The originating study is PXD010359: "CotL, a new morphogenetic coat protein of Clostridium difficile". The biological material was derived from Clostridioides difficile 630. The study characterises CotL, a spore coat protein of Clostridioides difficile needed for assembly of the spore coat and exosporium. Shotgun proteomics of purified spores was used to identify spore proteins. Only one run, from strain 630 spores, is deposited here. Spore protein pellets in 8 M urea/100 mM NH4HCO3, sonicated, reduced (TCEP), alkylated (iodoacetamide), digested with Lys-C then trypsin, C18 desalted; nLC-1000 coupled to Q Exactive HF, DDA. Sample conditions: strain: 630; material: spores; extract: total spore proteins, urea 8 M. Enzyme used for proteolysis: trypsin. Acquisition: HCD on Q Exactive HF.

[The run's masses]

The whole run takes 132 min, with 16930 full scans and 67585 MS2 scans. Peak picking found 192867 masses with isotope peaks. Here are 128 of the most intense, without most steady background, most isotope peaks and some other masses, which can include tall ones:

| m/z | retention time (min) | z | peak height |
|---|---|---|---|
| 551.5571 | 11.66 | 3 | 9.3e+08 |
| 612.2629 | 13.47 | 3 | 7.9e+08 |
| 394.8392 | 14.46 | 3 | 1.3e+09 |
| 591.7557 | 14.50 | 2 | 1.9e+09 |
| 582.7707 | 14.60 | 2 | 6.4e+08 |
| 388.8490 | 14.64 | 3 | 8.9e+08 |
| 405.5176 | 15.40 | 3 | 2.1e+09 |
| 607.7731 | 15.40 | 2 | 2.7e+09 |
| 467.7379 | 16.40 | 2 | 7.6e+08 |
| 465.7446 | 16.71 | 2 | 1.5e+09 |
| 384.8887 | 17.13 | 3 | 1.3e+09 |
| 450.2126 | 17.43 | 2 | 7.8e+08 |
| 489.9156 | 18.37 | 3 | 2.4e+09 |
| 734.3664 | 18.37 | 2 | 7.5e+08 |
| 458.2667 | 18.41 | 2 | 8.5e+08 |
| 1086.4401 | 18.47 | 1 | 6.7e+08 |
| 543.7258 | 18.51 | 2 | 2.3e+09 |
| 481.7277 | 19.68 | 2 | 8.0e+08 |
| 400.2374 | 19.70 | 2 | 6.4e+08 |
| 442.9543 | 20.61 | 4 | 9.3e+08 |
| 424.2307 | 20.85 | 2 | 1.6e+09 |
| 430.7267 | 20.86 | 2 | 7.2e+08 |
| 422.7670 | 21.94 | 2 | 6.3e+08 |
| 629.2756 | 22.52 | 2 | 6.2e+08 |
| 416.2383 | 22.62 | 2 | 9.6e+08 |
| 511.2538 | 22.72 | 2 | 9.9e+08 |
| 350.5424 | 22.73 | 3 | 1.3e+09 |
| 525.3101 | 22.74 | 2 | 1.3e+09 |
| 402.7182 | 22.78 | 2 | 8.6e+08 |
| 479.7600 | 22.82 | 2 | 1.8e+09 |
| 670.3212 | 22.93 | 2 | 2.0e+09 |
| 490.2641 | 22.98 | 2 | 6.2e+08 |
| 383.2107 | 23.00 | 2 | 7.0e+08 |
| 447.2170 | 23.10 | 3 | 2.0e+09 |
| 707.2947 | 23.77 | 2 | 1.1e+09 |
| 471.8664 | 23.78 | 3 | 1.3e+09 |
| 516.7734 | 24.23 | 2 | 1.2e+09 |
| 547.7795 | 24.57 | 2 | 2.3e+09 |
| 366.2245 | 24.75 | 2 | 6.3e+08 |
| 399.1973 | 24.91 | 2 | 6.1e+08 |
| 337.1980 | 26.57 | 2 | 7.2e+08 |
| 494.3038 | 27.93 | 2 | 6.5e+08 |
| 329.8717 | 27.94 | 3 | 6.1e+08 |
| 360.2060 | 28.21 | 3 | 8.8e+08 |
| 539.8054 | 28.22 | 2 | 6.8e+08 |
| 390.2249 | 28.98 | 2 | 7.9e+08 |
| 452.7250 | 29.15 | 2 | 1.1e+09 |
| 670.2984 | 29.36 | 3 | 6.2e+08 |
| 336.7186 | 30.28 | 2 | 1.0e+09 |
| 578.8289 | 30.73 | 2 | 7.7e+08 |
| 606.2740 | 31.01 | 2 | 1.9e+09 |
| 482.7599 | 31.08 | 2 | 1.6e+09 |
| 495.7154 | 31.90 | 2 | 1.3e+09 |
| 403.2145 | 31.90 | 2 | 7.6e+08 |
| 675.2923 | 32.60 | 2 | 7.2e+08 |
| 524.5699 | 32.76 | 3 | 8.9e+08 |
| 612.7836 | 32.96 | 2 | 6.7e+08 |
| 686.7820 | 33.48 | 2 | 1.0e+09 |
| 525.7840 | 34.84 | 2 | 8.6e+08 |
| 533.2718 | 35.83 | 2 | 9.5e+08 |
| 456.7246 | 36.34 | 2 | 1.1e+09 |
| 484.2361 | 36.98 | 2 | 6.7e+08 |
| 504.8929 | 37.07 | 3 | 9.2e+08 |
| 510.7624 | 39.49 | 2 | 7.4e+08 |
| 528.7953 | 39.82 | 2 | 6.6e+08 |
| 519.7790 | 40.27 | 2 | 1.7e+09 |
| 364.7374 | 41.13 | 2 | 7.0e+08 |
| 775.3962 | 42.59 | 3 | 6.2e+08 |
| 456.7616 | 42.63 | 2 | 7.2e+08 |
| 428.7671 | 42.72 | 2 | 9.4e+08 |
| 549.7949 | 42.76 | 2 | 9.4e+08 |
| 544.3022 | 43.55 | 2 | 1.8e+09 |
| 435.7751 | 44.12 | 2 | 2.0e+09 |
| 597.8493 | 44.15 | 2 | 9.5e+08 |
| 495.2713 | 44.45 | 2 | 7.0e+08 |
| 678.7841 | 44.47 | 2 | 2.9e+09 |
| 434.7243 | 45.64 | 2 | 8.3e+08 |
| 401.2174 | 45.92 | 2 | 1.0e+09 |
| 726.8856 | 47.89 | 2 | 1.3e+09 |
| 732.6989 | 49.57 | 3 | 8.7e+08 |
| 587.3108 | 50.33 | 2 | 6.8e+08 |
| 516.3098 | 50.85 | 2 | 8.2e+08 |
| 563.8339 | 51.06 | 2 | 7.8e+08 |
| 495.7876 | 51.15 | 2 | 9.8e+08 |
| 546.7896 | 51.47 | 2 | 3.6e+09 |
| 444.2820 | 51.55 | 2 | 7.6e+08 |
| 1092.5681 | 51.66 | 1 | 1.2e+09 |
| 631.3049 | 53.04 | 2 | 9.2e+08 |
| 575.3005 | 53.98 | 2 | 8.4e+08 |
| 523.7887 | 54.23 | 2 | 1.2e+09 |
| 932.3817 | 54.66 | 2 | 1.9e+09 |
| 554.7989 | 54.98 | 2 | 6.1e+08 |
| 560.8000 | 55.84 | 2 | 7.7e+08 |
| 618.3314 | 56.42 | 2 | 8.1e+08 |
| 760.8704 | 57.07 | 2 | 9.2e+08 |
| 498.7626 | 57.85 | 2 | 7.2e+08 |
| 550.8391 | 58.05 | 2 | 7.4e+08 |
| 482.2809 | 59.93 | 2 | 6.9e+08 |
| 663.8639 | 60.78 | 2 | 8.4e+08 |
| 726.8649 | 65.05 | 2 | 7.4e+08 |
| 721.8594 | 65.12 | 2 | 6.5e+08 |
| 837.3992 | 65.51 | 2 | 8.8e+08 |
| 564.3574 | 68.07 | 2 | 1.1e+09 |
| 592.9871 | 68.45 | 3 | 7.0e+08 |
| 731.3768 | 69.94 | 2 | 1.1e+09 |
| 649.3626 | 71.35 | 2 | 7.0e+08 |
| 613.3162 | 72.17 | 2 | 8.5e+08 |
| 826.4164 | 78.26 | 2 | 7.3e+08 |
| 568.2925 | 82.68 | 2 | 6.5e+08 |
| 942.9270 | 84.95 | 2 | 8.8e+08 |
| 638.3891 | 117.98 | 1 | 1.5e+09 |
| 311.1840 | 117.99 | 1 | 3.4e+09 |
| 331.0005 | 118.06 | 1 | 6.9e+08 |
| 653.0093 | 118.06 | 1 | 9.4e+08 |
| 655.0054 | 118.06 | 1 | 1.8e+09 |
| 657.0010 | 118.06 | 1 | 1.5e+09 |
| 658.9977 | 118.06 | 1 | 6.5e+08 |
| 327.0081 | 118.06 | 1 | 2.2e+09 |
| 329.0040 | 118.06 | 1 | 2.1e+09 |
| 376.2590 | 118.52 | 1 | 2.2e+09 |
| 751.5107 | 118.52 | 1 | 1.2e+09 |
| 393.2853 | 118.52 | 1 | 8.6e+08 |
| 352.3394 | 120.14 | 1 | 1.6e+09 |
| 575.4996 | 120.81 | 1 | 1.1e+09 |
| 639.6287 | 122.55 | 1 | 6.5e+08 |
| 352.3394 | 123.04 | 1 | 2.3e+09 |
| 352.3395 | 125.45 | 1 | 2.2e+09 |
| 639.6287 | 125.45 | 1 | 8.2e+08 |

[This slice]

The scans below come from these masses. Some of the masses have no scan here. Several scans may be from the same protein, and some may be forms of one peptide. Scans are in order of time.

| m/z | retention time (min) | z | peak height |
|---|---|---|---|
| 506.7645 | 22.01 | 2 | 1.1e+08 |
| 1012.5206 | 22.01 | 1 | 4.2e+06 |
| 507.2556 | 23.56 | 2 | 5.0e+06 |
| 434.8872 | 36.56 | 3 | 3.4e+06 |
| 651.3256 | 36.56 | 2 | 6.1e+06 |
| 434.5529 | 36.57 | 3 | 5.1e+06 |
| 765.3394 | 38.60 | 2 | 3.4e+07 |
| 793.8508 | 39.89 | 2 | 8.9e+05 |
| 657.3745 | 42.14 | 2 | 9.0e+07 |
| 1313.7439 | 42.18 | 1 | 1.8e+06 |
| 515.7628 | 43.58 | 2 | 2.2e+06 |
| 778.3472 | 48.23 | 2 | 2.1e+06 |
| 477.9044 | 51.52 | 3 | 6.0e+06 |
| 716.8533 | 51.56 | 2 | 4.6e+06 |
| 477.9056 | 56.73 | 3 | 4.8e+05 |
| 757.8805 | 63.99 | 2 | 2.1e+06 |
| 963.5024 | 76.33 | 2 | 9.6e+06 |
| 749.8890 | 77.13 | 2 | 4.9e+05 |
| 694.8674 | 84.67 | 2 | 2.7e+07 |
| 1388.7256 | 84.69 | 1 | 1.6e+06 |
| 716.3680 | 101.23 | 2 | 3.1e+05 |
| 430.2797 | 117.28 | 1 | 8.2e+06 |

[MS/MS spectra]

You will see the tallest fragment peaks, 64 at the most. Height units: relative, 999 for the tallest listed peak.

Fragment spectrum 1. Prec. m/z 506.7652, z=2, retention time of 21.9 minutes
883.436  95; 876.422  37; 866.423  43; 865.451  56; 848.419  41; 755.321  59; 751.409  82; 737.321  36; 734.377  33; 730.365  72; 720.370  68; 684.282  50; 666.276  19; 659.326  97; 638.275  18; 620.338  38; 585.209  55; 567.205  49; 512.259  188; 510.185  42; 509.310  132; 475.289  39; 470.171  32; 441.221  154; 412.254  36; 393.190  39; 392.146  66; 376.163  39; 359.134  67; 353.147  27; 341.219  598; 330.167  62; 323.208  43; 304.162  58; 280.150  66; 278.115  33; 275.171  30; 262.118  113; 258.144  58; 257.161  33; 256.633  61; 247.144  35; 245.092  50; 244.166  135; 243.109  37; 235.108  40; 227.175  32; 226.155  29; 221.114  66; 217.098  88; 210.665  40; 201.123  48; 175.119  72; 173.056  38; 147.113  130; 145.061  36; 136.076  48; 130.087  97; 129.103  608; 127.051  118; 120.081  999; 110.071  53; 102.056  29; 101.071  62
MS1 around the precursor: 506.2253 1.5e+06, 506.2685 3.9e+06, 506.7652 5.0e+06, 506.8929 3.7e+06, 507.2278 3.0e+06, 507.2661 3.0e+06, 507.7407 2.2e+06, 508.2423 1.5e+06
Match: FNNQPAPPK - 0.99
Assignments:
883.436  95 "?"; 876.422  37 "?"; 866.423  43 "b8"; 865.451  56 "y8"; 848.419  41 "b8-H2O"; 755.321  59 "?"; 751.409  82 "y7"; 737.321  36 "?"; 734.377  33 "y7-NH3"; 730.365  72 "?"; 720.370  68 "?"; 684.282  50 "?"; 666.276  19 "?"; 659.326  97 "?"; 638.275  18 "?"; 620.338  38 "y6-NH3"; 585.209  55 "?"; 567.205  49 "?"; 512.259  188 "?"; 510.185  42 "?"; 509.310  132 "y5"; 475.289  39 "?"; 470.171  32 "?"; 441.221  154 "?"; 412.254  36 "y4"; 393.190  39 "?"; 392.146  66 "?"; 376.163  39 "b3"; 359.134  67 "b3-NH3"; 353.147  27 "?"; 341.219  598 "y3"; 330.167  62 "?"; 323.208  43 "y3-H2O"; 304.162  58 "?"; 280.150  66 "?"; 278.115  33 "?"; 275.171  30 "?"; 262.118  113 "b2"; 258.144  58 "?"; 257.161  33 "?"; 256.633  61 "?"; 247.144  35 "?"; 245.092  50 "b2-NH3"; 244.166  135 "y2"; 243.109  37 "internal-NQ"; 235.108  40 "?"; 227.175  32 "?"; 226.155  29 "y2-H2O"; 221.114  66 "?"; 217.098  88 "?"; 210.665  40 "?"; 201.123  48 "?"; 175.119  72 "?"; 173.056  38 "?"; 147.113  130 "y1"; 145.061  36 "?"; 136.076  48 "?"; 130.087  97 "y1-NH3"; 129.103  608 "y1-H2O"; 127.051  118 "?"; 120.081  999 "imm F"; 110.071  53 "?"; 102.056  29 "?"; 101.071  62 "imm Q"

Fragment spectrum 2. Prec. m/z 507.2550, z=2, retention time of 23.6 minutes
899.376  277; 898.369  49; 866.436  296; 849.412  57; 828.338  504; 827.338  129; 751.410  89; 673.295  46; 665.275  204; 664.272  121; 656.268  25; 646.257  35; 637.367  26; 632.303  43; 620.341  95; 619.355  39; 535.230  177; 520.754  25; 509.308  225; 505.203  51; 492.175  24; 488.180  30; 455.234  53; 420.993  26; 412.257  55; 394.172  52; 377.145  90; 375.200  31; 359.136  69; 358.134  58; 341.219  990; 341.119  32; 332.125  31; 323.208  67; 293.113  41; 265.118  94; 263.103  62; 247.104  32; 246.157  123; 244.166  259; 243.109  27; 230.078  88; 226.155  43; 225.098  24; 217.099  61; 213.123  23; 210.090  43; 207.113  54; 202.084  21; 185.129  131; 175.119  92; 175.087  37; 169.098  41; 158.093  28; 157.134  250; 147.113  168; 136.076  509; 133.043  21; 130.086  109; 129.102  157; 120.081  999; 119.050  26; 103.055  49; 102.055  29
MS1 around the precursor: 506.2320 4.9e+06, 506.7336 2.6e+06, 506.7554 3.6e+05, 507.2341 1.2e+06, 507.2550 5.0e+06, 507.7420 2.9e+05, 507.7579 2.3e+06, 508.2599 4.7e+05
Compared with scan 1, the neutral mass is about 0.98 Da heavier. Shared peaks include scan 1's y1, y2, y3, y4, y5 and y7. Moved by the same mass: that scan's b2 to 263.103, b3 to 377.145, y8 to 866.436.
Match: FN[Deamidated]NQPAPPK - 0.99
Assignments:
899.376  277 "?"; 898.369  49 "?"; 866.436  296 "y8"; 849.412  57 "y8-NH3"; 828.338  504 "?"; 827.338  129 "?"; 751.410  89 "y7"; 673.295  46 "b6"; 665.275  204 "?"; 664.272  121 "?"; 656.268  25 "b6-NH3"; 646.257  35 "?"; 637.367  26 "y6"; 632.303  43 "?"; 620.341  95 "y6-NH3"; 619.355  39 "?"; 535.230  177 "?"; 520.754  25 "?"; 509.308  225 "y5"; 505.203  51 "b4"; 492.175  24 "?"; 488.180  30 "b4-NH3"; 455.234  53 "?"; 420.993  26 "?"; 412.257  55 "y4"; 394.172  52 "?"; 377.145  90 "b3"; 375.200  31 "?"; 359.136  69 "b3-H2O"; 358.134  58 "internal-N[Deamidated]NQ"; 341.219  990 "y3"; 341.119  32 "?"; 332.125  31 "?"; 323.208  67 "y3-H2O"; 293.113  41 "?"; 265.118  94 "?"; 263.103  62 "b2"; 247.104  32 "?"; 246.157  123 "?"; 244.166  259 "y2"; 243.109  27 "internal-NQ"; 230.078  88 "internal-N[Deamidated]N"; 226.155  43 "y2-H2O"; 225.098  24 "?"; 217.099  61 "?"; 213.123  23 "?"; 210.090  43 "?"; 207.113  54 "?"; 202.084  21 "internal-N[Deamidated]N-CO"; 185.129  131 "?"; 175.119  92 "?"; 175.087  37 "?"; 169.098  41 "internal-PA"; 158.093  28 "?"; 157.134  250 "?"; 147.113  168 "y1"; 136.076  509 "?"; 133.043  21 "?"; 130.086  109 "y1-NH3"; 129.102  157 "y1-H2O"; 120.081  999 "imm F"; 119.050  26 "?"; 103.055  49 "?"; 102.055  29 "?"

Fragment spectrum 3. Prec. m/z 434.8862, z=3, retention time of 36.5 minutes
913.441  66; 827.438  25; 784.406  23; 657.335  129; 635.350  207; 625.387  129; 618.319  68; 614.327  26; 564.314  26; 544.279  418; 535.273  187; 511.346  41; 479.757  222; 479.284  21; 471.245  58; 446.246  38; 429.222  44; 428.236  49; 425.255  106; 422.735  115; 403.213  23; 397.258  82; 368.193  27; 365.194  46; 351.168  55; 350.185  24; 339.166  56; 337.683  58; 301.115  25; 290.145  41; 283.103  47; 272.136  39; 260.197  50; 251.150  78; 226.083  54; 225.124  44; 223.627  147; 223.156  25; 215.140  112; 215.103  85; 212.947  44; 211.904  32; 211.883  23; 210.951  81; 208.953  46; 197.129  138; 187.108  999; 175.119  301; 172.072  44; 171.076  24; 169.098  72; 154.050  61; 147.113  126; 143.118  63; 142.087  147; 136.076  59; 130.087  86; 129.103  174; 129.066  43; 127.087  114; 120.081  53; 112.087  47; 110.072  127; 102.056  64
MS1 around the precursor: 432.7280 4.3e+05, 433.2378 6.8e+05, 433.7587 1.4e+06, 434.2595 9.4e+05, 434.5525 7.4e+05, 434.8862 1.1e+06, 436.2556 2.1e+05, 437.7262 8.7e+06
Match: DVENGILDRDR at M+1 - 0.99
Assignments:
913.441  66 "?"; 827.438  25 "y7-NH3"; 784.406  23 "?"; 657.335  129 "y5-NH3"; 635.350  207 "?"; 625.387  129 "?"; 618.319  68 "?"; 614.327  26 "?"; 564.314  26 "?"; 544.279  418 "y9(2+)"; 535.273  187 "y9-H2O(2+)"; 511.346  41 "?"; 479.757  222 "y8(2+)"; 479.284  21 "?"; 471.245  58 "y8-NH3(2+)"; 446.246  38 "y3"; 429.222  44 "y3-NH3"; 428.236  49 "y3-H2O"; 425.255  106 "?"; 422.735  115 "y7(2+)"; 403.213  23 "?"; 397.258  82 "?"; 368.193  27 "?"; 365.194  46 "?"; 351.168  55 "?"; 350.185  24 "?"; 339.166  56 "?"; 337.683  58 "y5(2+)"; 301.115  25 "internal-ENG"; 290.145  41 "y2"; 283.103  47 "internal-ENG-H2O"; 272.136  39 "y2-H2O"; 260.197  50 "?"; 251.150  78 "?"; 226.083  54 "?"; 225.124  44 "?"; 223.627  147 "y3(2+)"; 223.156  25 "?"; 215.140  112 "?"; 215.103  85 "b2"; 212.947  44 "?"; 211.904  32 "?"; 211.883  23 "?"; 210.951  81 "?"; 208.953  46 "?"; 197.129  138 "?"; 187.108  999 "a2"; 175.119  301 "y1"; 172.072  44 "internal-NG"; 171.076  24 "?"; 169.098  72 "?"; 154.050  61 "?"; 147.113  126 "?"; 143.118  63 "?"; 142.087  147 "?"; 136.076  59 "?"; 130.087  86 "?"; 129.103  174 "?"; 129.066  43 "?"; 127.087  114 "?"; 120.081  53 "?"; 112.087  47 "imm R-NH3"; 110.072  127 "?"; 102.056  64 "imm E"

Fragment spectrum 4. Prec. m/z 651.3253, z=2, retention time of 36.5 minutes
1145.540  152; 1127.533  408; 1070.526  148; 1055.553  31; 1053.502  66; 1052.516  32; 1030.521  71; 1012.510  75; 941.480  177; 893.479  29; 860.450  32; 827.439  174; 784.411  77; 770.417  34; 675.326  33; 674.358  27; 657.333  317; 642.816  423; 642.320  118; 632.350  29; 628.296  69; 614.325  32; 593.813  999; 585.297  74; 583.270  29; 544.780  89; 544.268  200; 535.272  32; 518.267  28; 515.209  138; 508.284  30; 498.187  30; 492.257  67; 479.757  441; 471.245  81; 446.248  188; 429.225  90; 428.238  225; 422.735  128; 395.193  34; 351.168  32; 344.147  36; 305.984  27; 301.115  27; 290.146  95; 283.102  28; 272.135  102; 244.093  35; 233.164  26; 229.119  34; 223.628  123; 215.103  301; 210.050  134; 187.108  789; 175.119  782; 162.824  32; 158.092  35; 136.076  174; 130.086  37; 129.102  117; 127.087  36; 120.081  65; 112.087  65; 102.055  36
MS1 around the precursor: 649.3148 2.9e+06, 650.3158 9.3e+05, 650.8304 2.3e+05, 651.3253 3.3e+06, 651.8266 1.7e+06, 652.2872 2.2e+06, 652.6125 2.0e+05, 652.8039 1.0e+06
Match: DVENGILDRDR - 0.99
Assignments:
1145.540  152 "?"; 1127.533  408 "b10"; 1070.526  148 "y9-NH3"; 1055.553  31 "?"; 1053.502  66 "?"; 1052.516  32 "?"; 1030.521  71 "?"; 1012.510  75 "b9"; 941.480  177 "y8-NH3"; 893.479  29 "?"; 860.450  32 "?"; 827.439  174 "y7-NH3"; 784.411  77 "?"; 770.417  34 "y6-NH3"; 675.326  33 "?"; 674.358  27 "y5"; 657.333  317 "y5-NH3"; 642.816  423 "precursor-NH3(2+)"; 642.320  118 "precursor-H2O(2+)"; 632.350  29 "?"; 628.296  69 "b6"; 614.325  32 "?"; 593.813  999 "y10(2+)"; 585.297  74 "y10-NH3(2+)"; 583.270  29 "?"; 544.780  89 "?"; 544.268  200 "?"; 535.272  32 "y9-H2O(2+)"; 518.267  28 "?"; 515.209  138 "b5"; 508.284  30 "?"; 498.187  30 "b5-NH3"; 492.257  67 "?"; 479.757  441 "y8(2+)"; 471.245  81 "y8-NH3(2+)"; 446.248  188 "y3"; 429.225  90 "y3-NH3"; 428.238  225 "y3-H2O"; 422.735  128 "y7(2+)"; 395.193  34 "?"; 351.168  32 "?"; 344.147  36 "b3"; 305.984  27 "?"; 301.115  27 "internal-ENG"; 290.146  95 "y2"; 283.102  28 "internal-ENG-H2O"; 272.135  102 "y2-H2O"; 244.093  35 "internal-EN"; 233.164  26 "?"; 229.119  34 "internal-VE"; 223.628  123 "?"; 215.103  301 "b2"; 210.050  134 "?"; 187.108  789 "a2"; 175.119  782 "y1"; 162.824  32 "?"; 158.092  35 "y1-NH3"; 136.076  174 "?"; 130.086  37 "?"; 129.102  117 "?"; 127.087  36 "?"; 120.081  65 "?"; 112.087  65 "imm R-NH3"; 102.055  36 "imm E"

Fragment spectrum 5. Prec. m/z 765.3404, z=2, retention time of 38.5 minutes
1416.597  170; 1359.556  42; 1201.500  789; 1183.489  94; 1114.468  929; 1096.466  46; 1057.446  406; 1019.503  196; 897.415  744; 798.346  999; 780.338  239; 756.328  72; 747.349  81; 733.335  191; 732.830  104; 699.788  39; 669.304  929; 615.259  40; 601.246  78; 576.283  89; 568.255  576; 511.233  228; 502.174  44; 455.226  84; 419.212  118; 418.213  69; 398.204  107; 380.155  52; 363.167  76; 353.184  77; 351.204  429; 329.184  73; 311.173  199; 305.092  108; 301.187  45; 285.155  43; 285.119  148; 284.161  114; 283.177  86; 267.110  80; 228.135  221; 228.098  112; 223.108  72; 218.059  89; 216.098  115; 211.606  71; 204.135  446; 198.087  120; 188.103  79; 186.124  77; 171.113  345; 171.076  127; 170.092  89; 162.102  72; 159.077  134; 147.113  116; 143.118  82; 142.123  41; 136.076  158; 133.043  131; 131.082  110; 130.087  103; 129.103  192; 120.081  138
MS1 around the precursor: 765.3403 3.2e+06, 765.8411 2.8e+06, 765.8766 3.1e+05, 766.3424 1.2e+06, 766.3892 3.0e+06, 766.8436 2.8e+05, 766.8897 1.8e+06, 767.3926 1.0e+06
Match: LGGTSGC[Carbamidomethyl]VETGC[Carbamidomethyl]FGK - 0.99
Assignments:
1416.597  170 "y14"; 1359.556  42 "?"; 1201.500  789 "y11"; 1183.489  94 "y11-H2O"; 1114.468  929 "y10"; 1096.466  46 "y10-H2O"; 1057.446  406 "y9"; 1019.503  196 "?"; 897.415  744 "y8"; 798.346  999 "y7"; 780.338  239 "y7-H2O"; 756.328  72 "?"; 747.349  81 "?"; 733.335  191 "?"; 732.830  104 "?"; 699.788  39 "y14-H2O(2+)"; 669.304  929 "y6"; 615.259  40 "b7-H2O"; 601.246  78 "?"; 576.283  89 "?"; 568.255  576 "y5"; 511.233  228 "y4"; 502.174  44 "?"; 455.226  84 "b6-H2O"; 419.212  118 "?"; 418.213  69 "?"; 398.204  107 "b5-H2O"; 380.155  52 "?"; 363.167  76 "?"; 353.184  77 "?"; 351.204  429 "y3"; 329.184  73 "b4"; 311.173  199 "b4-H2O"; 305.092  108 "internal-SGC[Carbamidomethyl]"; 301.187  45 "a4"; 285.155  43 "?"; 285.119  148 "?"; 284.161  114 "?"; 283.177  86 "?"; 267.110  80 "?"; 228.135  221 "b3"; 228.098  112 "?"; 223.108  72 "?"; 218.059  89 "internal-GC[Carbamidomethyl]"; 216.098  115 "internal-GGT"; 211.606  71 "?"; 204.135  446 "y2"; 198.087  120 "internal-GGT-H2O"; 188.103  79 "?"; 186.124  77 "y2-H2O"; 171.113  345 "b2"; 171.076  127 "?"; 170.092  89 "?"; 162.102  72 "?"; 159.077  134 "internal-GT"; 147.113  116 "y1"; 143.118  82 "a2"; 142.123  41 "?"; 136.076  158 "?"; 133.043  131 "imm C(cam)"; 131.082  110 "internal-GT-CO"; 130.087  103 "y1-NH3"; 129.103  192 "y1-H2O"; 120.081  138 "imm F"

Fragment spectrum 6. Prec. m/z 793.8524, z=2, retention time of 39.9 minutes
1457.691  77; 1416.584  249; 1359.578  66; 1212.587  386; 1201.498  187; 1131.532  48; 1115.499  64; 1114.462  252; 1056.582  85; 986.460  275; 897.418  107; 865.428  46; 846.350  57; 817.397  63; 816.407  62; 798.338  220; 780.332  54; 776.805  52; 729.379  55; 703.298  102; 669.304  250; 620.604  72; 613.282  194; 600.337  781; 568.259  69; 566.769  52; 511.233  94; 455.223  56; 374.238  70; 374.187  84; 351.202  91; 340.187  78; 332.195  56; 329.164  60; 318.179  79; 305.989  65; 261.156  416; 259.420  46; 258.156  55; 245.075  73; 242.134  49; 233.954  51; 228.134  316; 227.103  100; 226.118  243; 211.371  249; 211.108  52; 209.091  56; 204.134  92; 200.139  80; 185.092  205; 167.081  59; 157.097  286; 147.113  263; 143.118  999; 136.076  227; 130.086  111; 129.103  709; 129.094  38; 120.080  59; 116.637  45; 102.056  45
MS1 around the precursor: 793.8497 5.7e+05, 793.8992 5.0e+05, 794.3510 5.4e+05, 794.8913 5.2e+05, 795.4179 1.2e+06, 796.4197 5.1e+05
Match: no confident match

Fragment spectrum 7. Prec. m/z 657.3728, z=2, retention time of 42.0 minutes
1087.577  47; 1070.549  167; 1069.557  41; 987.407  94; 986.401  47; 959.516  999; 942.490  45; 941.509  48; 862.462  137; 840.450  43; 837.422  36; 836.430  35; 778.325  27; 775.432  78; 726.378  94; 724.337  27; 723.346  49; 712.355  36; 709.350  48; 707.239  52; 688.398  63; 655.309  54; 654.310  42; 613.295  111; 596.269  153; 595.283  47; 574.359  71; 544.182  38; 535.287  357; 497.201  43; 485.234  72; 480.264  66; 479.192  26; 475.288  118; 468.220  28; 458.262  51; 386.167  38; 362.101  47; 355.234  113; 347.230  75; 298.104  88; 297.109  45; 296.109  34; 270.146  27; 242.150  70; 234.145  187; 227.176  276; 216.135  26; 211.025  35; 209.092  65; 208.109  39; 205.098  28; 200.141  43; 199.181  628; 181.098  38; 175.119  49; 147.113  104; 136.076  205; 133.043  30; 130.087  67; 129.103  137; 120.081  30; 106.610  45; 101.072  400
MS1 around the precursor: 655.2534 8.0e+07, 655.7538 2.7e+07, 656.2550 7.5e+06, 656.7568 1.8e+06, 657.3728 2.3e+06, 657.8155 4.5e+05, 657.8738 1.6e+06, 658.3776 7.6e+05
Match: LIQPSSNVQISK - 0.99
Assignments:
1087.577  47 "y10"; 1070.549  167 "y10-NH3"; 1069.557  41 "y10-H2O"; 987.407  94 "?"; 986.401  47 "?"; 959.516  999 "y9"; 942.490  45 "y9-NH3"; 941.509  48 "y9-H2O"; 862.462  137 "y8"; 840.450  43 "?"; 837.422  36 "?"; 836.430  35 "?"; 778.325  27 "?"; 775.432  78 "y7"; 726.378  94 "?"; 724.337  27 "?"; 723.346  49 "?"; 712.355  36 "?"; 709.350  48 "?"; 707.239  52 "?"; 688.398  63 "y6"; 655.309  54 "?"; 654.310  42 "?"; 613.295  111 "internal-PSSNVQ"; 596.269  153 "?"; 595.283  47 "?"; 574.359  71 "y5"; 544.182  38 "?"; 535.287  357 "y10-H2O(2+)"; 497.201  43 "?"; 485.234  72 "internal-PSSNV"; 480.264  66 "y9(2+)"; 479.192  26 "?"; 475.288  118 "y4"; 468.220  28 "?"; 458.262  51 "y4-NH3"; 386.167  38 "internal-PSSN"; 362.101  47 "?"; 355.234  113 "b3"; 347.230  75 "y3"; 298.104  88 "?"; 297.109  45 "?"; 296.109  34 "?"; 270.146  27 "?"; 242.150  70 "internal-IQ"; 234.145  187 "y2"; 227.176  276 "b2"; 216.135  26 "y2-H2O"; 211.025  35 "?"; 209.092  65 "?"; 208.109  39 "?"; 205.098  28 "?"; 200.141  43 "?"; 199.181  628 "a2"; 181.098  38 "?"; 175.119  49 "?"; 147.113  104 "y1"; 136.076  205 "?"; 133.043  30 "?"; 130.087  67 "y1-NH3"; 129.103  137 "y1-H2O"; 120.081  30 "?"; 106.610  45 "?"; 101.072  400 "imm Q"

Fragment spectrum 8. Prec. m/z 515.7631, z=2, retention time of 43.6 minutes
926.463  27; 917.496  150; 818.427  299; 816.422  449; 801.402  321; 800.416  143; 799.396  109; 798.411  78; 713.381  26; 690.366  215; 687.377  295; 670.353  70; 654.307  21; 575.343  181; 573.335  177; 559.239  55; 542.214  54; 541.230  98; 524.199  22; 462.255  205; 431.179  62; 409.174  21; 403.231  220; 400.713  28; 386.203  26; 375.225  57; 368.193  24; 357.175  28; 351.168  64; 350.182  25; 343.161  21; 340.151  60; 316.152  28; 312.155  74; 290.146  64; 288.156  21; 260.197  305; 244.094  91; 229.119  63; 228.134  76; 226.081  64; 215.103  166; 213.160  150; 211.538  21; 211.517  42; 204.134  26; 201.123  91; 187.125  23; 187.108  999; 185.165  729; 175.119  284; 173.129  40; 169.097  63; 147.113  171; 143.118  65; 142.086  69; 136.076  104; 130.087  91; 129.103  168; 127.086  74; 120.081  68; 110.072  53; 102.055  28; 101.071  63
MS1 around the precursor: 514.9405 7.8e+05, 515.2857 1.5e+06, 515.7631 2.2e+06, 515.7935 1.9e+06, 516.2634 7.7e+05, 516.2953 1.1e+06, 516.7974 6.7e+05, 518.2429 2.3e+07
Against scan 4, the neutral mass is about 271.12 Da lighter. Recurring here: that scan's b2, y1 and y2. Shifted by that mass: scan 4's y5 to 403.231 (y3 here).
Match: DVENGILDR - 0.95
Assignments:
926.463  27 "?"; 917.496  150 "?"; 818.427  299 "?"; 816.422  449 "y7"; 801.402  321 "?"; 800.416  143 "?"; 799.396  109 "y7-NH3"; 798.411  78 "y7-H2O"; 713.381  26 "?"; 690.366  215 "?"; 687.377  295 "y6"; 670.353  70 "y6-NH3"; 654.307  21 "?"; 575.343  181 "?"; 573.335  177 "y5"; 559.239  55 "?"; 542.214  54 "?"; 541.230  98 "?"; 524.199  22 "?"; 462.255  205 "?"; 431.179  62 "?"; 409.174  21 "?"; 403.231  220 "y3"; 400.713  28 "?"; 386.203  26 "y3-NH3"; 375.225  57 "?"; 368.193  24 "?"; 357.175  28 "?"; 351.168  64 "?"; 350.182  25 "?"; 343.161  21 "internal-VEN"; 340.151  60 "?"; 316.152  28 "a3"; 312.155  74 "?"; 290.146  64 "y2"; 288.156  21 "?"; 260.197  305 "?"; 244.094  91 "?"; 229.119  63 "?"; 228.134  76 "?"; 226.081  64 "?"; 215.103  166 "b2"; 213.160  150 "?"; 211.538  21 "?"; 211.517  42 "?"; 204.134  26 "?"; 201.123  91 "?"; 187.125  23 "?"; 187.108  999 "a2"; 185.165  729 "?"; 175.119  284 "y1"; 173.129  40 "?"; 169.097  63 "?"; 147.113  171 "?"; 143.118  65 "?"; 142.086  69 "?"; 136.076  104 "?"; 130.087  91 "?"; 129.103  168 "?"; 127.086  74 "?"; 120.081  68 "?"; 110.072  53 "?"; 102.055  28 "imm E"; 101.071  63 "?"

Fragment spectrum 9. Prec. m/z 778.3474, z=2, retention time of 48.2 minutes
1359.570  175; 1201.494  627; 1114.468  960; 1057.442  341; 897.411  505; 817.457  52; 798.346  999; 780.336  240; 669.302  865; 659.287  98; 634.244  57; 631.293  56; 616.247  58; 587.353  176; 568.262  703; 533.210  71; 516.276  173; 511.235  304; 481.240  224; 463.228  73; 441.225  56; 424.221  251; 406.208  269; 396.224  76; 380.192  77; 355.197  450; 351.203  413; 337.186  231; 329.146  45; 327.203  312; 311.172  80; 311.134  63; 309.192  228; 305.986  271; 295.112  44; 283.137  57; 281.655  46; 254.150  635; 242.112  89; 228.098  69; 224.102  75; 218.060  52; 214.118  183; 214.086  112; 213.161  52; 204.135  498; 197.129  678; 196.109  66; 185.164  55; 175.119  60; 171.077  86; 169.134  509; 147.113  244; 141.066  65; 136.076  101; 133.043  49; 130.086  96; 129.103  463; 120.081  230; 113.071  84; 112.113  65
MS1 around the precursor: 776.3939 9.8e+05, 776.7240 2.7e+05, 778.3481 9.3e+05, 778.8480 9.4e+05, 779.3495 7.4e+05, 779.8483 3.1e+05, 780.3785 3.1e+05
Compared with scan 5, this peptide measures about 26.01 Da heavier. Recurring here: scan 5's y4, y5, y6, y7, y8, y9, y10 and y11. Moved by the same mass: that scan's b2 to 197.129, b3 to 254.150, b4 to 355.197.
Match: [Delta:H(2)C(2)]-LGGTSGC[Carbamidomethyl]VETGC[Carbamidomethyl]FGK - 0.85
Assignments:
1359.570  175 "y13"; 1201.494  627 "y11"; 1114.468  960 "y10"; 1057.442  341 "y9"; 897.411  505 "y8"; 817.457  52 "?"; 798.346  999 "y7"; 780.336  240 "y7-H2O"; 669.302  865 "y6"; 659.287  98 "b7"; 634.244  57 "?"; 631.293  56 "?"; 616.247  58 "?"; 587.353  176 "?"; 568.262  703 "y5"; 533.210  71 "?"; 516.276  173 "?"; 511.235  304 "y4"; 481.240  224 "b6-H2O"; 463.228  73 "?"; 441.225  56 "?"; 424.221  251 "b5-H2O"; 406.208  269 "?"; 396.224  76 "?"; 380.192  77 "?"; 355.197  450 "b4"; 351.203  413 "y3"; 337.186  231 "b4-H2O"; 329.146  45 "?"; 327.203  312 "a4"; 311.172  80 "?"; 311.134  63 "?"; 309.192  228 "?"; 305.986  271 "?"; 295.112  44 "?"; 283.137  57 "?"; 281.655  46 "?"; 254.150  635 "b3"; 242.112  89 "?"; 228.098  69 "?"; 224.102  75 "?"; 218.060  52 "internal-GC[Carbamidomethyl]"; 214.118  183 "?"; 214.086  112 "?"; 213.161  52 "?"; 204.135  498 "y2"; 197.129  678 "b2"; 196.109  66 "?"; 185.164  55 "?"; 175.119  60 "?"; 171.077  86 "?"; 169.134  509 "a2"; 147.113  244 "y1"; 141.066  65 "?"; 136.076  101 "?"; 133.043  49 "imm C(cam)"; 130.086  96 "y1-NH3"; 129.103  463 "y1-H2O"; 120.081  230 "imm F"; 113.071  84 "?"; 112.113  65 "a1"

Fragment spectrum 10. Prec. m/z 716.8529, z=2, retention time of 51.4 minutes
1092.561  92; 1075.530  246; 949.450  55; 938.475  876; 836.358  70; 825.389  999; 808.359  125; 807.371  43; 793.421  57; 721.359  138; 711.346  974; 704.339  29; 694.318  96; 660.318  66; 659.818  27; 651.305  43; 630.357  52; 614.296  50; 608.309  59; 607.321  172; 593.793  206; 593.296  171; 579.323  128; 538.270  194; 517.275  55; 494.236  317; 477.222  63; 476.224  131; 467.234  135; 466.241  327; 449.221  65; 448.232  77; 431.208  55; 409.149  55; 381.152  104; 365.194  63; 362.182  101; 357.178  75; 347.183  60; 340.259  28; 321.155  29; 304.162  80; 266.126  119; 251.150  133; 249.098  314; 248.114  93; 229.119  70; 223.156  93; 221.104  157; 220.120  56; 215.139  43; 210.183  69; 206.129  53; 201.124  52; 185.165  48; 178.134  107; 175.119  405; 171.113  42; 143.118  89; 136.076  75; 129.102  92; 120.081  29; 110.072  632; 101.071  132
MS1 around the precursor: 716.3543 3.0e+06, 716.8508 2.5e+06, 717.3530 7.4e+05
Match: LDQHLNPFYER at M+1 - 0.99
Assignments:
1092.561  92 "?"; 1075.530  246 "y8"; 949.450  55 "?"; 938.475  876 "y7"; 836.358  70 "?"; 825.389  999 "y6"; 808.359  125 "y6-NH3"; 807.371  43 "?"; 793.421  57 "?"; 721.359  138 "b6"; 711.346  974 "y5"; 704.339  29 "b6-NH3"; 694.318  96 "y5-NH3"; 660.318  66 "y10(2+)+i"; 659.818  27 "y10(2+)"; 651.305  43 "y10-NH3(2+)"; 630.357  52 "?"; 614.296  50 "y4"; 608.309  59 "?"; 607.321  172 "b5"; 593.793  206 "y9-H2O(2+)+i"; 593.296  171 "y9-H2O(2+)"; 579.323  128 "a5"; 538.270  194 "y8(2+)"; 517.275  55 "?"; 494.236  317 "b4"; 477.222  63 "?"; 476.224  131 "b4-H2O"; 467.234  135 "?"; 466.241  327 "a4"; 449.221  65 "?"; 448.232  77 "?"; 431.208  55 "?"; 409.149  55 "?"; 381.152  104 "internal-DQH"; 365.194  63 "internal-HLN"; 362.182  101 "?"; 357.178  75 "b3"; 347.183  60 "?"; 340.259  28 "?"; 321.155  29 "?"; 304.162  80 "y2"; 266.126  119 "internal-QH"; 251.150  133 "internal-HL"; 249.098  314 "?"; 248.114  93 "?"; 229.119  70 "b2"; 223.156  93 "internal-HL-CO"; 221.104  157 "?"; 220.120  56 "?"; 215.139  43 "?"; 210.183  69 "?"; 206.129  53 "?"; 201.124  52 "a2"; 185.165  48 "?"; 178.134  107 "?"; 175.119  405 "y1"; 171.113  42 "?"; 143.118  89 "?"; 136.076  75 "imm Y"; 129.102  92 "?"; 120.081  29 "imm F"; 110.072  632 "imm H"; 101.071  132 "imm Q"

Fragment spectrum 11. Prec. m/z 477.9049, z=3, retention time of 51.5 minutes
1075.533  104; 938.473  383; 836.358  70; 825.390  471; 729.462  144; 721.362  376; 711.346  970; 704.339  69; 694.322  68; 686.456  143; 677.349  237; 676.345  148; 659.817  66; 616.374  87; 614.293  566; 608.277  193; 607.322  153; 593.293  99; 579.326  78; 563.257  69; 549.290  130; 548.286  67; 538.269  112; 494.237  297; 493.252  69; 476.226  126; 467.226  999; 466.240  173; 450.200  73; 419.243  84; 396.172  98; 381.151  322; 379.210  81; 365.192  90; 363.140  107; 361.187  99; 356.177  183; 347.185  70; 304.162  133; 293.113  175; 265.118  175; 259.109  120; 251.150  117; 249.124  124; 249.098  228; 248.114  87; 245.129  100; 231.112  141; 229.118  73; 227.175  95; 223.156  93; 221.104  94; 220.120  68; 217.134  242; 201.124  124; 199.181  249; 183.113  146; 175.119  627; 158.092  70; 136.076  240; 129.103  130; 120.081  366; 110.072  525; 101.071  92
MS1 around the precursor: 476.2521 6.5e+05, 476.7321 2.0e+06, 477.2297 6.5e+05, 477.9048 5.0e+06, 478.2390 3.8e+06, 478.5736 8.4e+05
Match: LDQHLNPFYER - 0.99
Assignments:
1075.533  104 "y8"; 938.473  383 "y7"; 836.358  70 "?"; 825.390  471 "y6"; 729.462  144 "?"; 721.362  376 "b6"; 711.346  970 "y5"; 704.339  69 "b6-NH3"; 694.322  68 "y5-NH3"; 686.456  143 "?"; 677.349  237 "?"; 676.345  148 "?"; 659.817  66 "y10(2+)"; 616.374  87 "?"; 614.293  566 "y4"; 608.277  193 "?"; 607.322  153 "b5"; 593.293  99 "y9-H2O(2+)"; 579.326  78 "a5"; 563.257  69 "?"; 549.290  130 "?"; 548.286  67 "?"; 538.269  112 "y8(2+)"; 494.237  297 "b4"; 493.252  69 "internal-QHLN"; 476.226  126 "b4-H2O"; 467.226  999 "y3"; 466.240  173 "a4"; 450.200  73 "y3-NH3"; 419.243  84 "?"; 396.172  98 "?"; 381.151  322 "internal-DQH"; 379.210  81 "internal-QHL"; 365.192  90 "internal-HLN"; 363.140  107 "?"; 361.187  99 "b6(2+)"; 356.177  183 "y5(2+)"; 347.185  70 "?"; 304.162  133 "y2"; 293.113  175 "internal-YE"; 265.118  175 "internal-YE-CO"; 259.109  120 "?"; 251.150  117 "internal-HL"; 249.124  124 "?"; 249.098  228 "?"; 248.114  87 "?"; 245.129  100 "internal-PF"; 231.112  141 "?"; 229.118  73 "b2"; 227.175  95 "?"; 223.156  93 "internal-HL-CO"; 221.104  94 "?"; 220.120  68 "?"; 217.134  242 "internal-PF-CO"; 201.124  124 "a2"; 199.181  249 "?"; 183.113  146 "?"; 175.119  627 "y1"; 158.092  70 "y1-NH3"; 136.076  240 "imm Y"; 129.103  130 "?"; 120.081  366 "imm F"; 110.072  525 "imm H"; 101.071  92 "imm Q"

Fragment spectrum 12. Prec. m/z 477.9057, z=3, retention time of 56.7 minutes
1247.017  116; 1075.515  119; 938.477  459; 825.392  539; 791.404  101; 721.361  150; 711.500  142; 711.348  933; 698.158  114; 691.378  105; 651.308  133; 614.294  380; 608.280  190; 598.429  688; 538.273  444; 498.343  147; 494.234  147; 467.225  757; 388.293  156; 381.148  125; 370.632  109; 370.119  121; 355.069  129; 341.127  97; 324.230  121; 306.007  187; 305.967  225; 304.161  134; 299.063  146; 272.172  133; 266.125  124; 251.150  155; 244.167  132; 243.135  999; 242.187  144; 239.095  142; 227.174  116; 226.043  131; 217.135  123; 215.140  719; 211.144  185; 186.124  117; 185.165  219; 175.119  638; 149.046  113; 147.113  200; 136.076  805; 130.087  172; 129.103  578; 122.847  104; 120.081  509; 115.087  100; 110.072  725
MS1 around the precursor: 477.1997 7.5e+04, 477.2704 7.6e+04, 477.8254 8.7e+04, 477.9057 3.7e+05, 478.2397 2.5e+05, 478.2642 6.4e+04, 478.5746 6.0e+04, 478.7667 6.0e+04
The same precursor as scan 11, but 5 min later. Shared peaks include that scan's y1, y2, y3, y4, y5, y6, y7 and y8(2+).
Match: LDQHLNPFYER - 0.99
Assignments:
1247.017  116 "?"; 1075.515  119 "?"; 938.477  459 "y7"; 825.392  539 "y6"; 791.404  101 "?"; 721.361  150 "b6"; 711.500  142 "?"; 711.348  933 "y5"; 698.158  114 "?"; 691.378  105 "?"; 651.308  133 "y10-NH3(2+)"; 614.294  380 "y4"; 608.280  190 "?"; 598.429  688 "?"; 538.273  444 "y8(2+)"; 498.343  147 "?"; 494.234  147 "b4"; 467.225  757 "y3"; 388.293  156 "?"; 381.148  125 "?"; 370.632  109 "?"; 370.119  121 "?"; 355.069  129 "?"; 341.127  97 "?"; 324.230  121 "?"; 306.007  187 "?"; 305.967  225 "?"; 304.161  134 "y2"; 299.063  146 "?"; 272.172  133 "?"; 266.125  124 "internal-QH"; 251.150  155 "internal-HL"; 244.167  132 "?"; 243.135  999 "?"; 242.187  144 "?"; 239.095  142 "?"; 227.174  116 "?"; 226.043  131 "?"; 217.135  123 "?"; 215.140  719 "?"; 211.144  185 "?"; 186.124  117 "?"; 185.165  219 "?"; 175.119  638 "y1"; 149.046  113 "?"; 147.113  200 "?"; 136.076  805 "imm Y"; 130.087  172 "?"; 129.103  578 "?"; 122.847  104 "?"; 120.081  509 "imm F"; 115.087  100 "?"; 110.072  725 "imm H"

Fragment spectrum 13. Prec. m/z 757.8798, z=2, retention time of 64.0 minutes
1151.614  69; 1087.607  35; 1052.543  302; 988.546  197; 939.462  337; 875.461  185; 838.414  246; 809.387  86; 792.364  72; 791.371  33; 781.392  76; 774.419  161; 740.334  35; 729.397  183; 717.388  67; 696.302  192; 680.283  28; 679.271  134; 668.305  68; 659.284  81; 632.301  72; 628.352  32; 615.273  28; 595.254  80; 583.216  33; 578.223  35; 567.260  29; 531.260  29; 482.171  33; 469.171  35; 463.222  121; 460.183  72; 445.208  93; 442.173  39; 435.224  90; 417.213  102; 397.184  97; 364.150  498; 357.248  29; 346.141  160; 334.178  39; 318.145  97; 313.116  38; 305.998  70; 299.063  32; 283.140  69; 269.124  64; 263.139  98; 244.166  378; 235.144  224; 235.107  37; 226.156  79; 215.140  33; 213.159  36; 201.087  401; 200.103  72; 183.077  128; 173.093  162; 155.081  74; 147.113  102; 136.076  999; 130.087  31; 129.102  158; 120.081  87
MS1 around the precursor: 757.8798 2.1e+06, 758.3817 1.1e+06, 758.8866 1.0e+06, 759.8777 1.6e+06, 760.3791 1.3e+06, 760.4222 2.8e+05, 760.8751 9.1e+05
Match: EAYVLTGYM[Oxidation]NIPK - 0.99
Assignments:
1151.614  69 "y10"; 1087.607  35 "?"; 1052.543  302 "y9"; 988.546  197 "y9-CH4SO"; 939.462  337 "y8"; 875.461  185 "y8-CH4SO"; 838.414  246 "y7"; 809.387  86 "?"; 792.364  72 "?"; 791.371  33 "?"; 781.392  76 "y6"; 774.419  161 "y7-CH4SO"; 740.334  35 "?"; 729.397  183 "?"; 717.388  67 "?"; 696.302  192 "?"; 680.283  28 "?"; 679.271  134 "?"; 668.305  68 "?"; 659.284  81 "?"; 632.301  72 "?"; 628.352  32 "?"; 615.273  28 "?"; 595.254  80 "?"; 583.216  33 "?"; 578.223  35 "?"; 567.260  29 "?"; 531.260  29 "?"; 482.171  33 "internal-GYM[Oxidation]N"; 469.171  35 "?"; 463.222  121 "b4"; 460.183  72 "?"; 445.208  93 "b4-H2O"; 442.173  39 "?"; 435.224  90 "a4"; 417.213  102 "?"; 397.184  97 "?"; 364.150  498 "b3"; 357.248  29 "y3"; 346.141  160 "b3-H2O"; 334.178  39 "internal-AYV"; 318.145  97 "?"; 313.116  38 "?"; 305.998  70 "?"; 299.063  32 "?"; 283.140  69 "?"; 269.124  64 "?"; 263.139  98 "internal-YV"; 244.166  378 "y2"; 235.144  224 "internal-YV-CO"; 235.107  37 "internal-AY"; 226.156  79 "y2-H2O"; 215.140  33 "internal-LT"; 213.159  36 "internal-VL"; 201.087  401 "b2"; 200.103  72 "?"; 183.077  128 "b2-H2O"; 173.093  162 "a2"; 155.081  74 "?"; 147.113  102 "y1"; 136.076  999 "imm Y"; 130.087  31 "y1-NH3"; 129.102  158 "y1-H2O"; 120.081  87 "?"

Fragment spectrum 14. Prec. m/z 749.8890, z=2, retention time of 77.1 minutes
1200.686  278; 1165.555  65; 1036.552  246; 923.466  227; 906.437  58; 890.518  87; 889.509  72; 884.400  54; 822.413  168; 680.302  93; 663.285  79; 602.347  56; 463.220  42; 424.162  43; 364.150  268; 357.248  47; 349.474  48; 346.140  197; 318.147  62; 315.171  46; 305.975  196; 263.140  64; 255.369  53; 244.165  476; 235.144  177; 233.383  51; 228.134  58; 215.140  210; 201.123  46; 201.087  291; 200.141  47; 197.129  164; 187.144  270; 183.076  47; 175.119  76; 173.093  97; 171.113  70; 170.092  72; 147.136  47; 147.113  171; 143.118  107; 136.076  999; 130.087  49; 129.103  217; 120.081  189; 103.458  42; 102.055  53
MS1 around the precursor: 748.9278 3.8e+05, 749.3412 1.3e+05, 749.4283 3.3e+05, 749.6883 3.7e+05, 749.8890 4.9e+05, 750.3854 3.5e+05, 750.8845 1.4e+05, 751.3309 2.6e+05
Relative to scan 13, this peptide measures about 15.98 Da lighter. The peaks in common include scan 13's b2, b3, b4, y1, y2 and y3. Moved by the same mass: that scan's y7 to 822.413, y8 to 923.466, y9 to 1036.552.
Match: EAYVLTGYMNIPK - 0.90
Assignments:
1200.686  278 "?"; 1165.555  65 "?"; 1036.552  246 "y9"; 923.466  227 "y8"; 906.437  58 "y8-NH3"; 890.518  87 "?"; 889.509  72 "?"; 884.400  54 "?"; 822.413  168 "y7"; 680.302  93 "?"; 663.285  79 "?"; 602.347  56 "?"; 463.220  42 "b4"; 424.162  43 "?"; 364.150  268 "b3"; 357.248  47 "y3"; 349.474  48 "?"; 346.140  197 "b3-H2O"; 318.147  62 "?"; 315.171  46 "?"; 305.975  196 "?"; 263.140  64 "internal-YV"; 255.369  53 "?"; 244.165  476 "y2"; 235.144  177 "internal-YV-CO"; 233.383  51 "?"; 228.134  58 "internal-NI"; 215.140  210 "internal-LT"; 201.123  46 "?"; 201.087  291 "b2"; 200.141  47 "internal-NI-CO"; 197.129  164 "internal-LT-H2O"; 187.144  270 "internal-LT-CO"; 183.076  47 "b2-H2O"; 175.119  76 "?"; 173.093  97 "a2"; 171.113  70 "?"; 170.092  72 "?"; 147.136  47 "?"; 147.113  171 "y1"; 143.118  107 "?"; 136.076  999 "imm Y"; 130.087  49 "y1-NH3"; 129.103  217 "y1-H2O"; 120.081  189 "?"; 103.458  42 "?"; 102.055  53 "a1"

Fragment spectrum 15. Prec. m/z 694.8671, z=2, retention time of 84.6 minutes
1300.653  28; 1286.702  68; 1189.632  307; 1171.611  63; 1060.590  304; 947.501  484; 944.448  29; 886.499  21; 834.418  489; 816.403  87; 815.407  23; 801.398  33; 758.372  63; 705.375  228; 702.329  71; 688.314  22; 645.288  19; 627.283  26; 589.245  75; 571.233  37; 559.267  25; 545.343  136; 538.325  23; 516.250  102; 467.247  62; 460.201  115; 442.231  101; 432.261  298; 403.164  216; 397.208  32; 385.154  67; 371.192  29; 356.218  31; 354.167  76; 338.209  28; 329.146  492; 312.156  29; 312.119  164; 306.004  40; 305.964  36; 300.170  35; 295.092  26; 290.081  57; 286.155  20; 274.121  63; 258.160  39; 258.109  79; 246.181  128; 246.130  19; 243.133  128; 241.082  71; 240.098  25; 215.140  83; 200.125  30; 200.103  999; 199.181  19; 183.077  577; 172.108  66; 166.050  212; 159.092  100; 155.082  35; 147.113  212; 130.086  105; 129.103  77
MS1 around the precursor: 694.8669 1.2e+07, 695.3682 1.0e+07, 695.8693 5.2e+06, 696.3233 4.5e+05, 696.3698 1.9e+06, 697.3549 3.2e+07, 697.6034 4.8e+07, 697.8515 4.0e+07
Match: AQELLEC[Carbamidomethyl]LWVK - 0.99
Assignments:
1300.653  28 "y10-NH3"; 1286.702  68 "?"; 1189.632  307 "y9"; 1171.611  63 "y9-H2O"; 1060.590  304 "y8"; 947.501  484 "y7"; 944.448  29 "?"; 886.499  21 "?"; 834.418  489 "y6"; 816.403  87 "y6-H2O"; 815.407  23 "?"; 801.398  33 "?"; 758.372  63 "?"; 705.375  228 "y5"; 702.329  71 "?"; 688.314  22 "?"; 645.288  19 "?"; 627.283  26 "?"; 589.245  75 "internal-EC[Carbamidomethyl]LW"; 571.233  37 "?"; 559.267  25 "internal-C[Carbamidomethyl]LWV"; 545.343  136 "y4"; 538.325  23 "?"; 516.250  102 "internal-LLEC[Carbamidomethyl]"; 467.247  62 "?"; 460.201  115 "internal-C[Carbamidomethyl]LW"; 442.231  101 "b4"; 432.261  298 "y3"; 403.164  216 "internal-LEC[Carbamidomethyl]"; 397.208  32 "?"; 385.154  67 "internal-LEC[Carbamidomethyl]-H2O"; 371.192  29 "internal-QEL"; 356.218  31 "internal-ELL"; 354.167  76 "?"; 338.209  28 "internal-ELL-H2O"; 329.146  492 "b3"; 312.156  29 "?"; 312.119  164 "b3-NH3"; 306.004  40 "?"; 305.964  36 "?"; 300.170  35 "internal-LW"; 295.092  26 "?"; 290.081  57 "internal-EC[Carbamidomethyl]"; 286.155  20 "internal-WV"; 274.121  63 "internal-C[Carbamidomethyl]L"; 258.160  39 "internal-WV-CO"; 258.109  79 "internal-QE"; 246.181  128 "y2"; 246.130  19 "?"; 243.133  128 "internal-EL"; 241.082  71 "?"; 240.098  25 "internal-QE-H2O"; 215.140  83 "internal-EL-CO"; 200.125  30 "?"; 200.103  999 "b2"; 199.181  19 "?"; 183.077  577 "b2-NH3"; 172.108  66 "a2"; 166.050  212 "?"; 159.092  100 "imm W"; 155.082  35 "?"; 147.113  212 "y1"; 130.086  105 "y1-NH3"; 129.103  77 "y1-H2O"

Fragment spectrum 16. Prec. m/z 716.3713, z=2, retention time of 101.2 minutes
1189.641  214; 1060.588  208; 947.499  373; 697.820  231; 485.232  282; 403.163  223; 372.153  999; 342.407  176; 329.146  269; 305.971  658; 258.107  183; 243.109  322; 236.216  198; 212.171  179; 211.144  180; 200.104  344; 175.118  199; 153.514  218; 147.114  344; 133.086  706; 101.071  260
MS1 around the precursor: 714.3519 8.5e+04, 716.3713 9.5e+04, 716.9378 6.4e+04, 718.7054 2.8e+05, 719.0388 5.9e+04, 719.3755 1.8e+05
Match: [Carbamyl]-AQELLEC[Carbamidomethyl]LWVK - 0.40
Assignments:
1189.641  214 "y9"; 1060.588  208 "y8"; 947.499  373 "y7"; 697.820  231 "?"; 485.232  282 "b4"; 403.163  223 "internal-LEC[Carbamidomethyl]"; 372.153  999 "b3"; 342.407  176 "?"; 329.146  269 "?"; 305.971  658 "?"; 258.107  183 "internal-QE"; 243.109  322 "b2"; 236.216  198 "?"; 212.171  179 "?"; 211.144  180 "?"; 200.104  344 "?"; 175.118  199 "?"; 153.514  218 "?"; 147.114  344 "y1"; 133.086  706 "?"; 101.071  260 "imm Q"

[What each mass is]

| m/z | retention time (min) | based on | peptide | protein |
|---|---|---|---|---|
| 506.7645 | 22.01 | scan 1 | FNNQPAPPK | pflD |
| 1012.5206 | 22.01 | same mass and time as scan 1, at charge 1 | FNNQPAPPK | pflD |
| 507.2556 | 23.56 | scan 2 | FN[Deamidated]NQPAPPK | pflD |
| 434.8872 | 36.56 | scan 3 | DVENGILDRDR at M+1 | pflD |
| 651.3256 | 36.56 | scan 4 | DVENGILDRDR | pflD |
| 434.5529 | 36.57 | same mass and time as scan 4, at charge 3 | DVENGILDRDR | pflD |
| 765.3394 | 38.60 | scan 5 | LGGTSGC[Carbamidomethyl]VETGC[Carbamidomethyl]FGK | pflD |
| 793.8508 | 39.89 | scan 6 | unlabelled | - |
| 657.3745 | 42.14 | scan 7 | LIQPSSNVQISK | pflD |
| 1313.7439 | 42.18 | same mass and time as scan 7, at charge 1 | LIQPSSNVQISK | pflD |
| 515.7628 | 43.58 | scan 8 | DVENGILDR | pflD |
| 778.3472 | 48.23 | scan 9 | [Delta:H(2)C(2)]-LGGTSGC[Carbamidomethyl]VETGC[Carbamidomethyl]FGK | pflD |
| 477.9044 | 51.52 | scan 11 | LDQHLNPFYER | pflD |
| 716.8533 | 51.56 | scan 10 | LDQHLNPFYER at M+1 | pflD |
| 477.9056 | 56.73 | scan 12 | LDQHLNPFYER | pflD |
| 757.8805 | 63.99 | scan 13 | EAYVLTGYM[Oxidation]NIPK | pflD |
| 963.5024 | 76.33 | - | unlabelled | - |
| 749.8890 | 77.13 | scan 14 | EAYVLTGYMNIPK | pflD |
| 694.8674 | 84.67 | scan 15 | AQELLEC[Carbamidomethyl]LWVK | pflD |
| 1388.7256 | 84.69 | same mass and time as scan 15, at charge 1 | AQELLEC[Carbamidomethyl]LWVK | pflD |
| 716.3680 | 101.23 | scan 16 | [Carbamyl]-AQELLEC[Carbamidomethyl]LWVK (only a guess) | pflD, if the peptide is right |
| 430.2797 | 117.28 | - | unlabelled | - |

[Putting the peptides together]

- Scans 1, 2, 3, 4, 5, 7, 8, 9, 10, 11, 12, 13, 14 and 15: 8 peptides of Trans-4-hydroxy-L-proline dehydratase (pflD, A0A031WDE4). These scans cover residues 285-326, 372-383 and 428-455 of its 789 residues. Scan 16 may belong here too.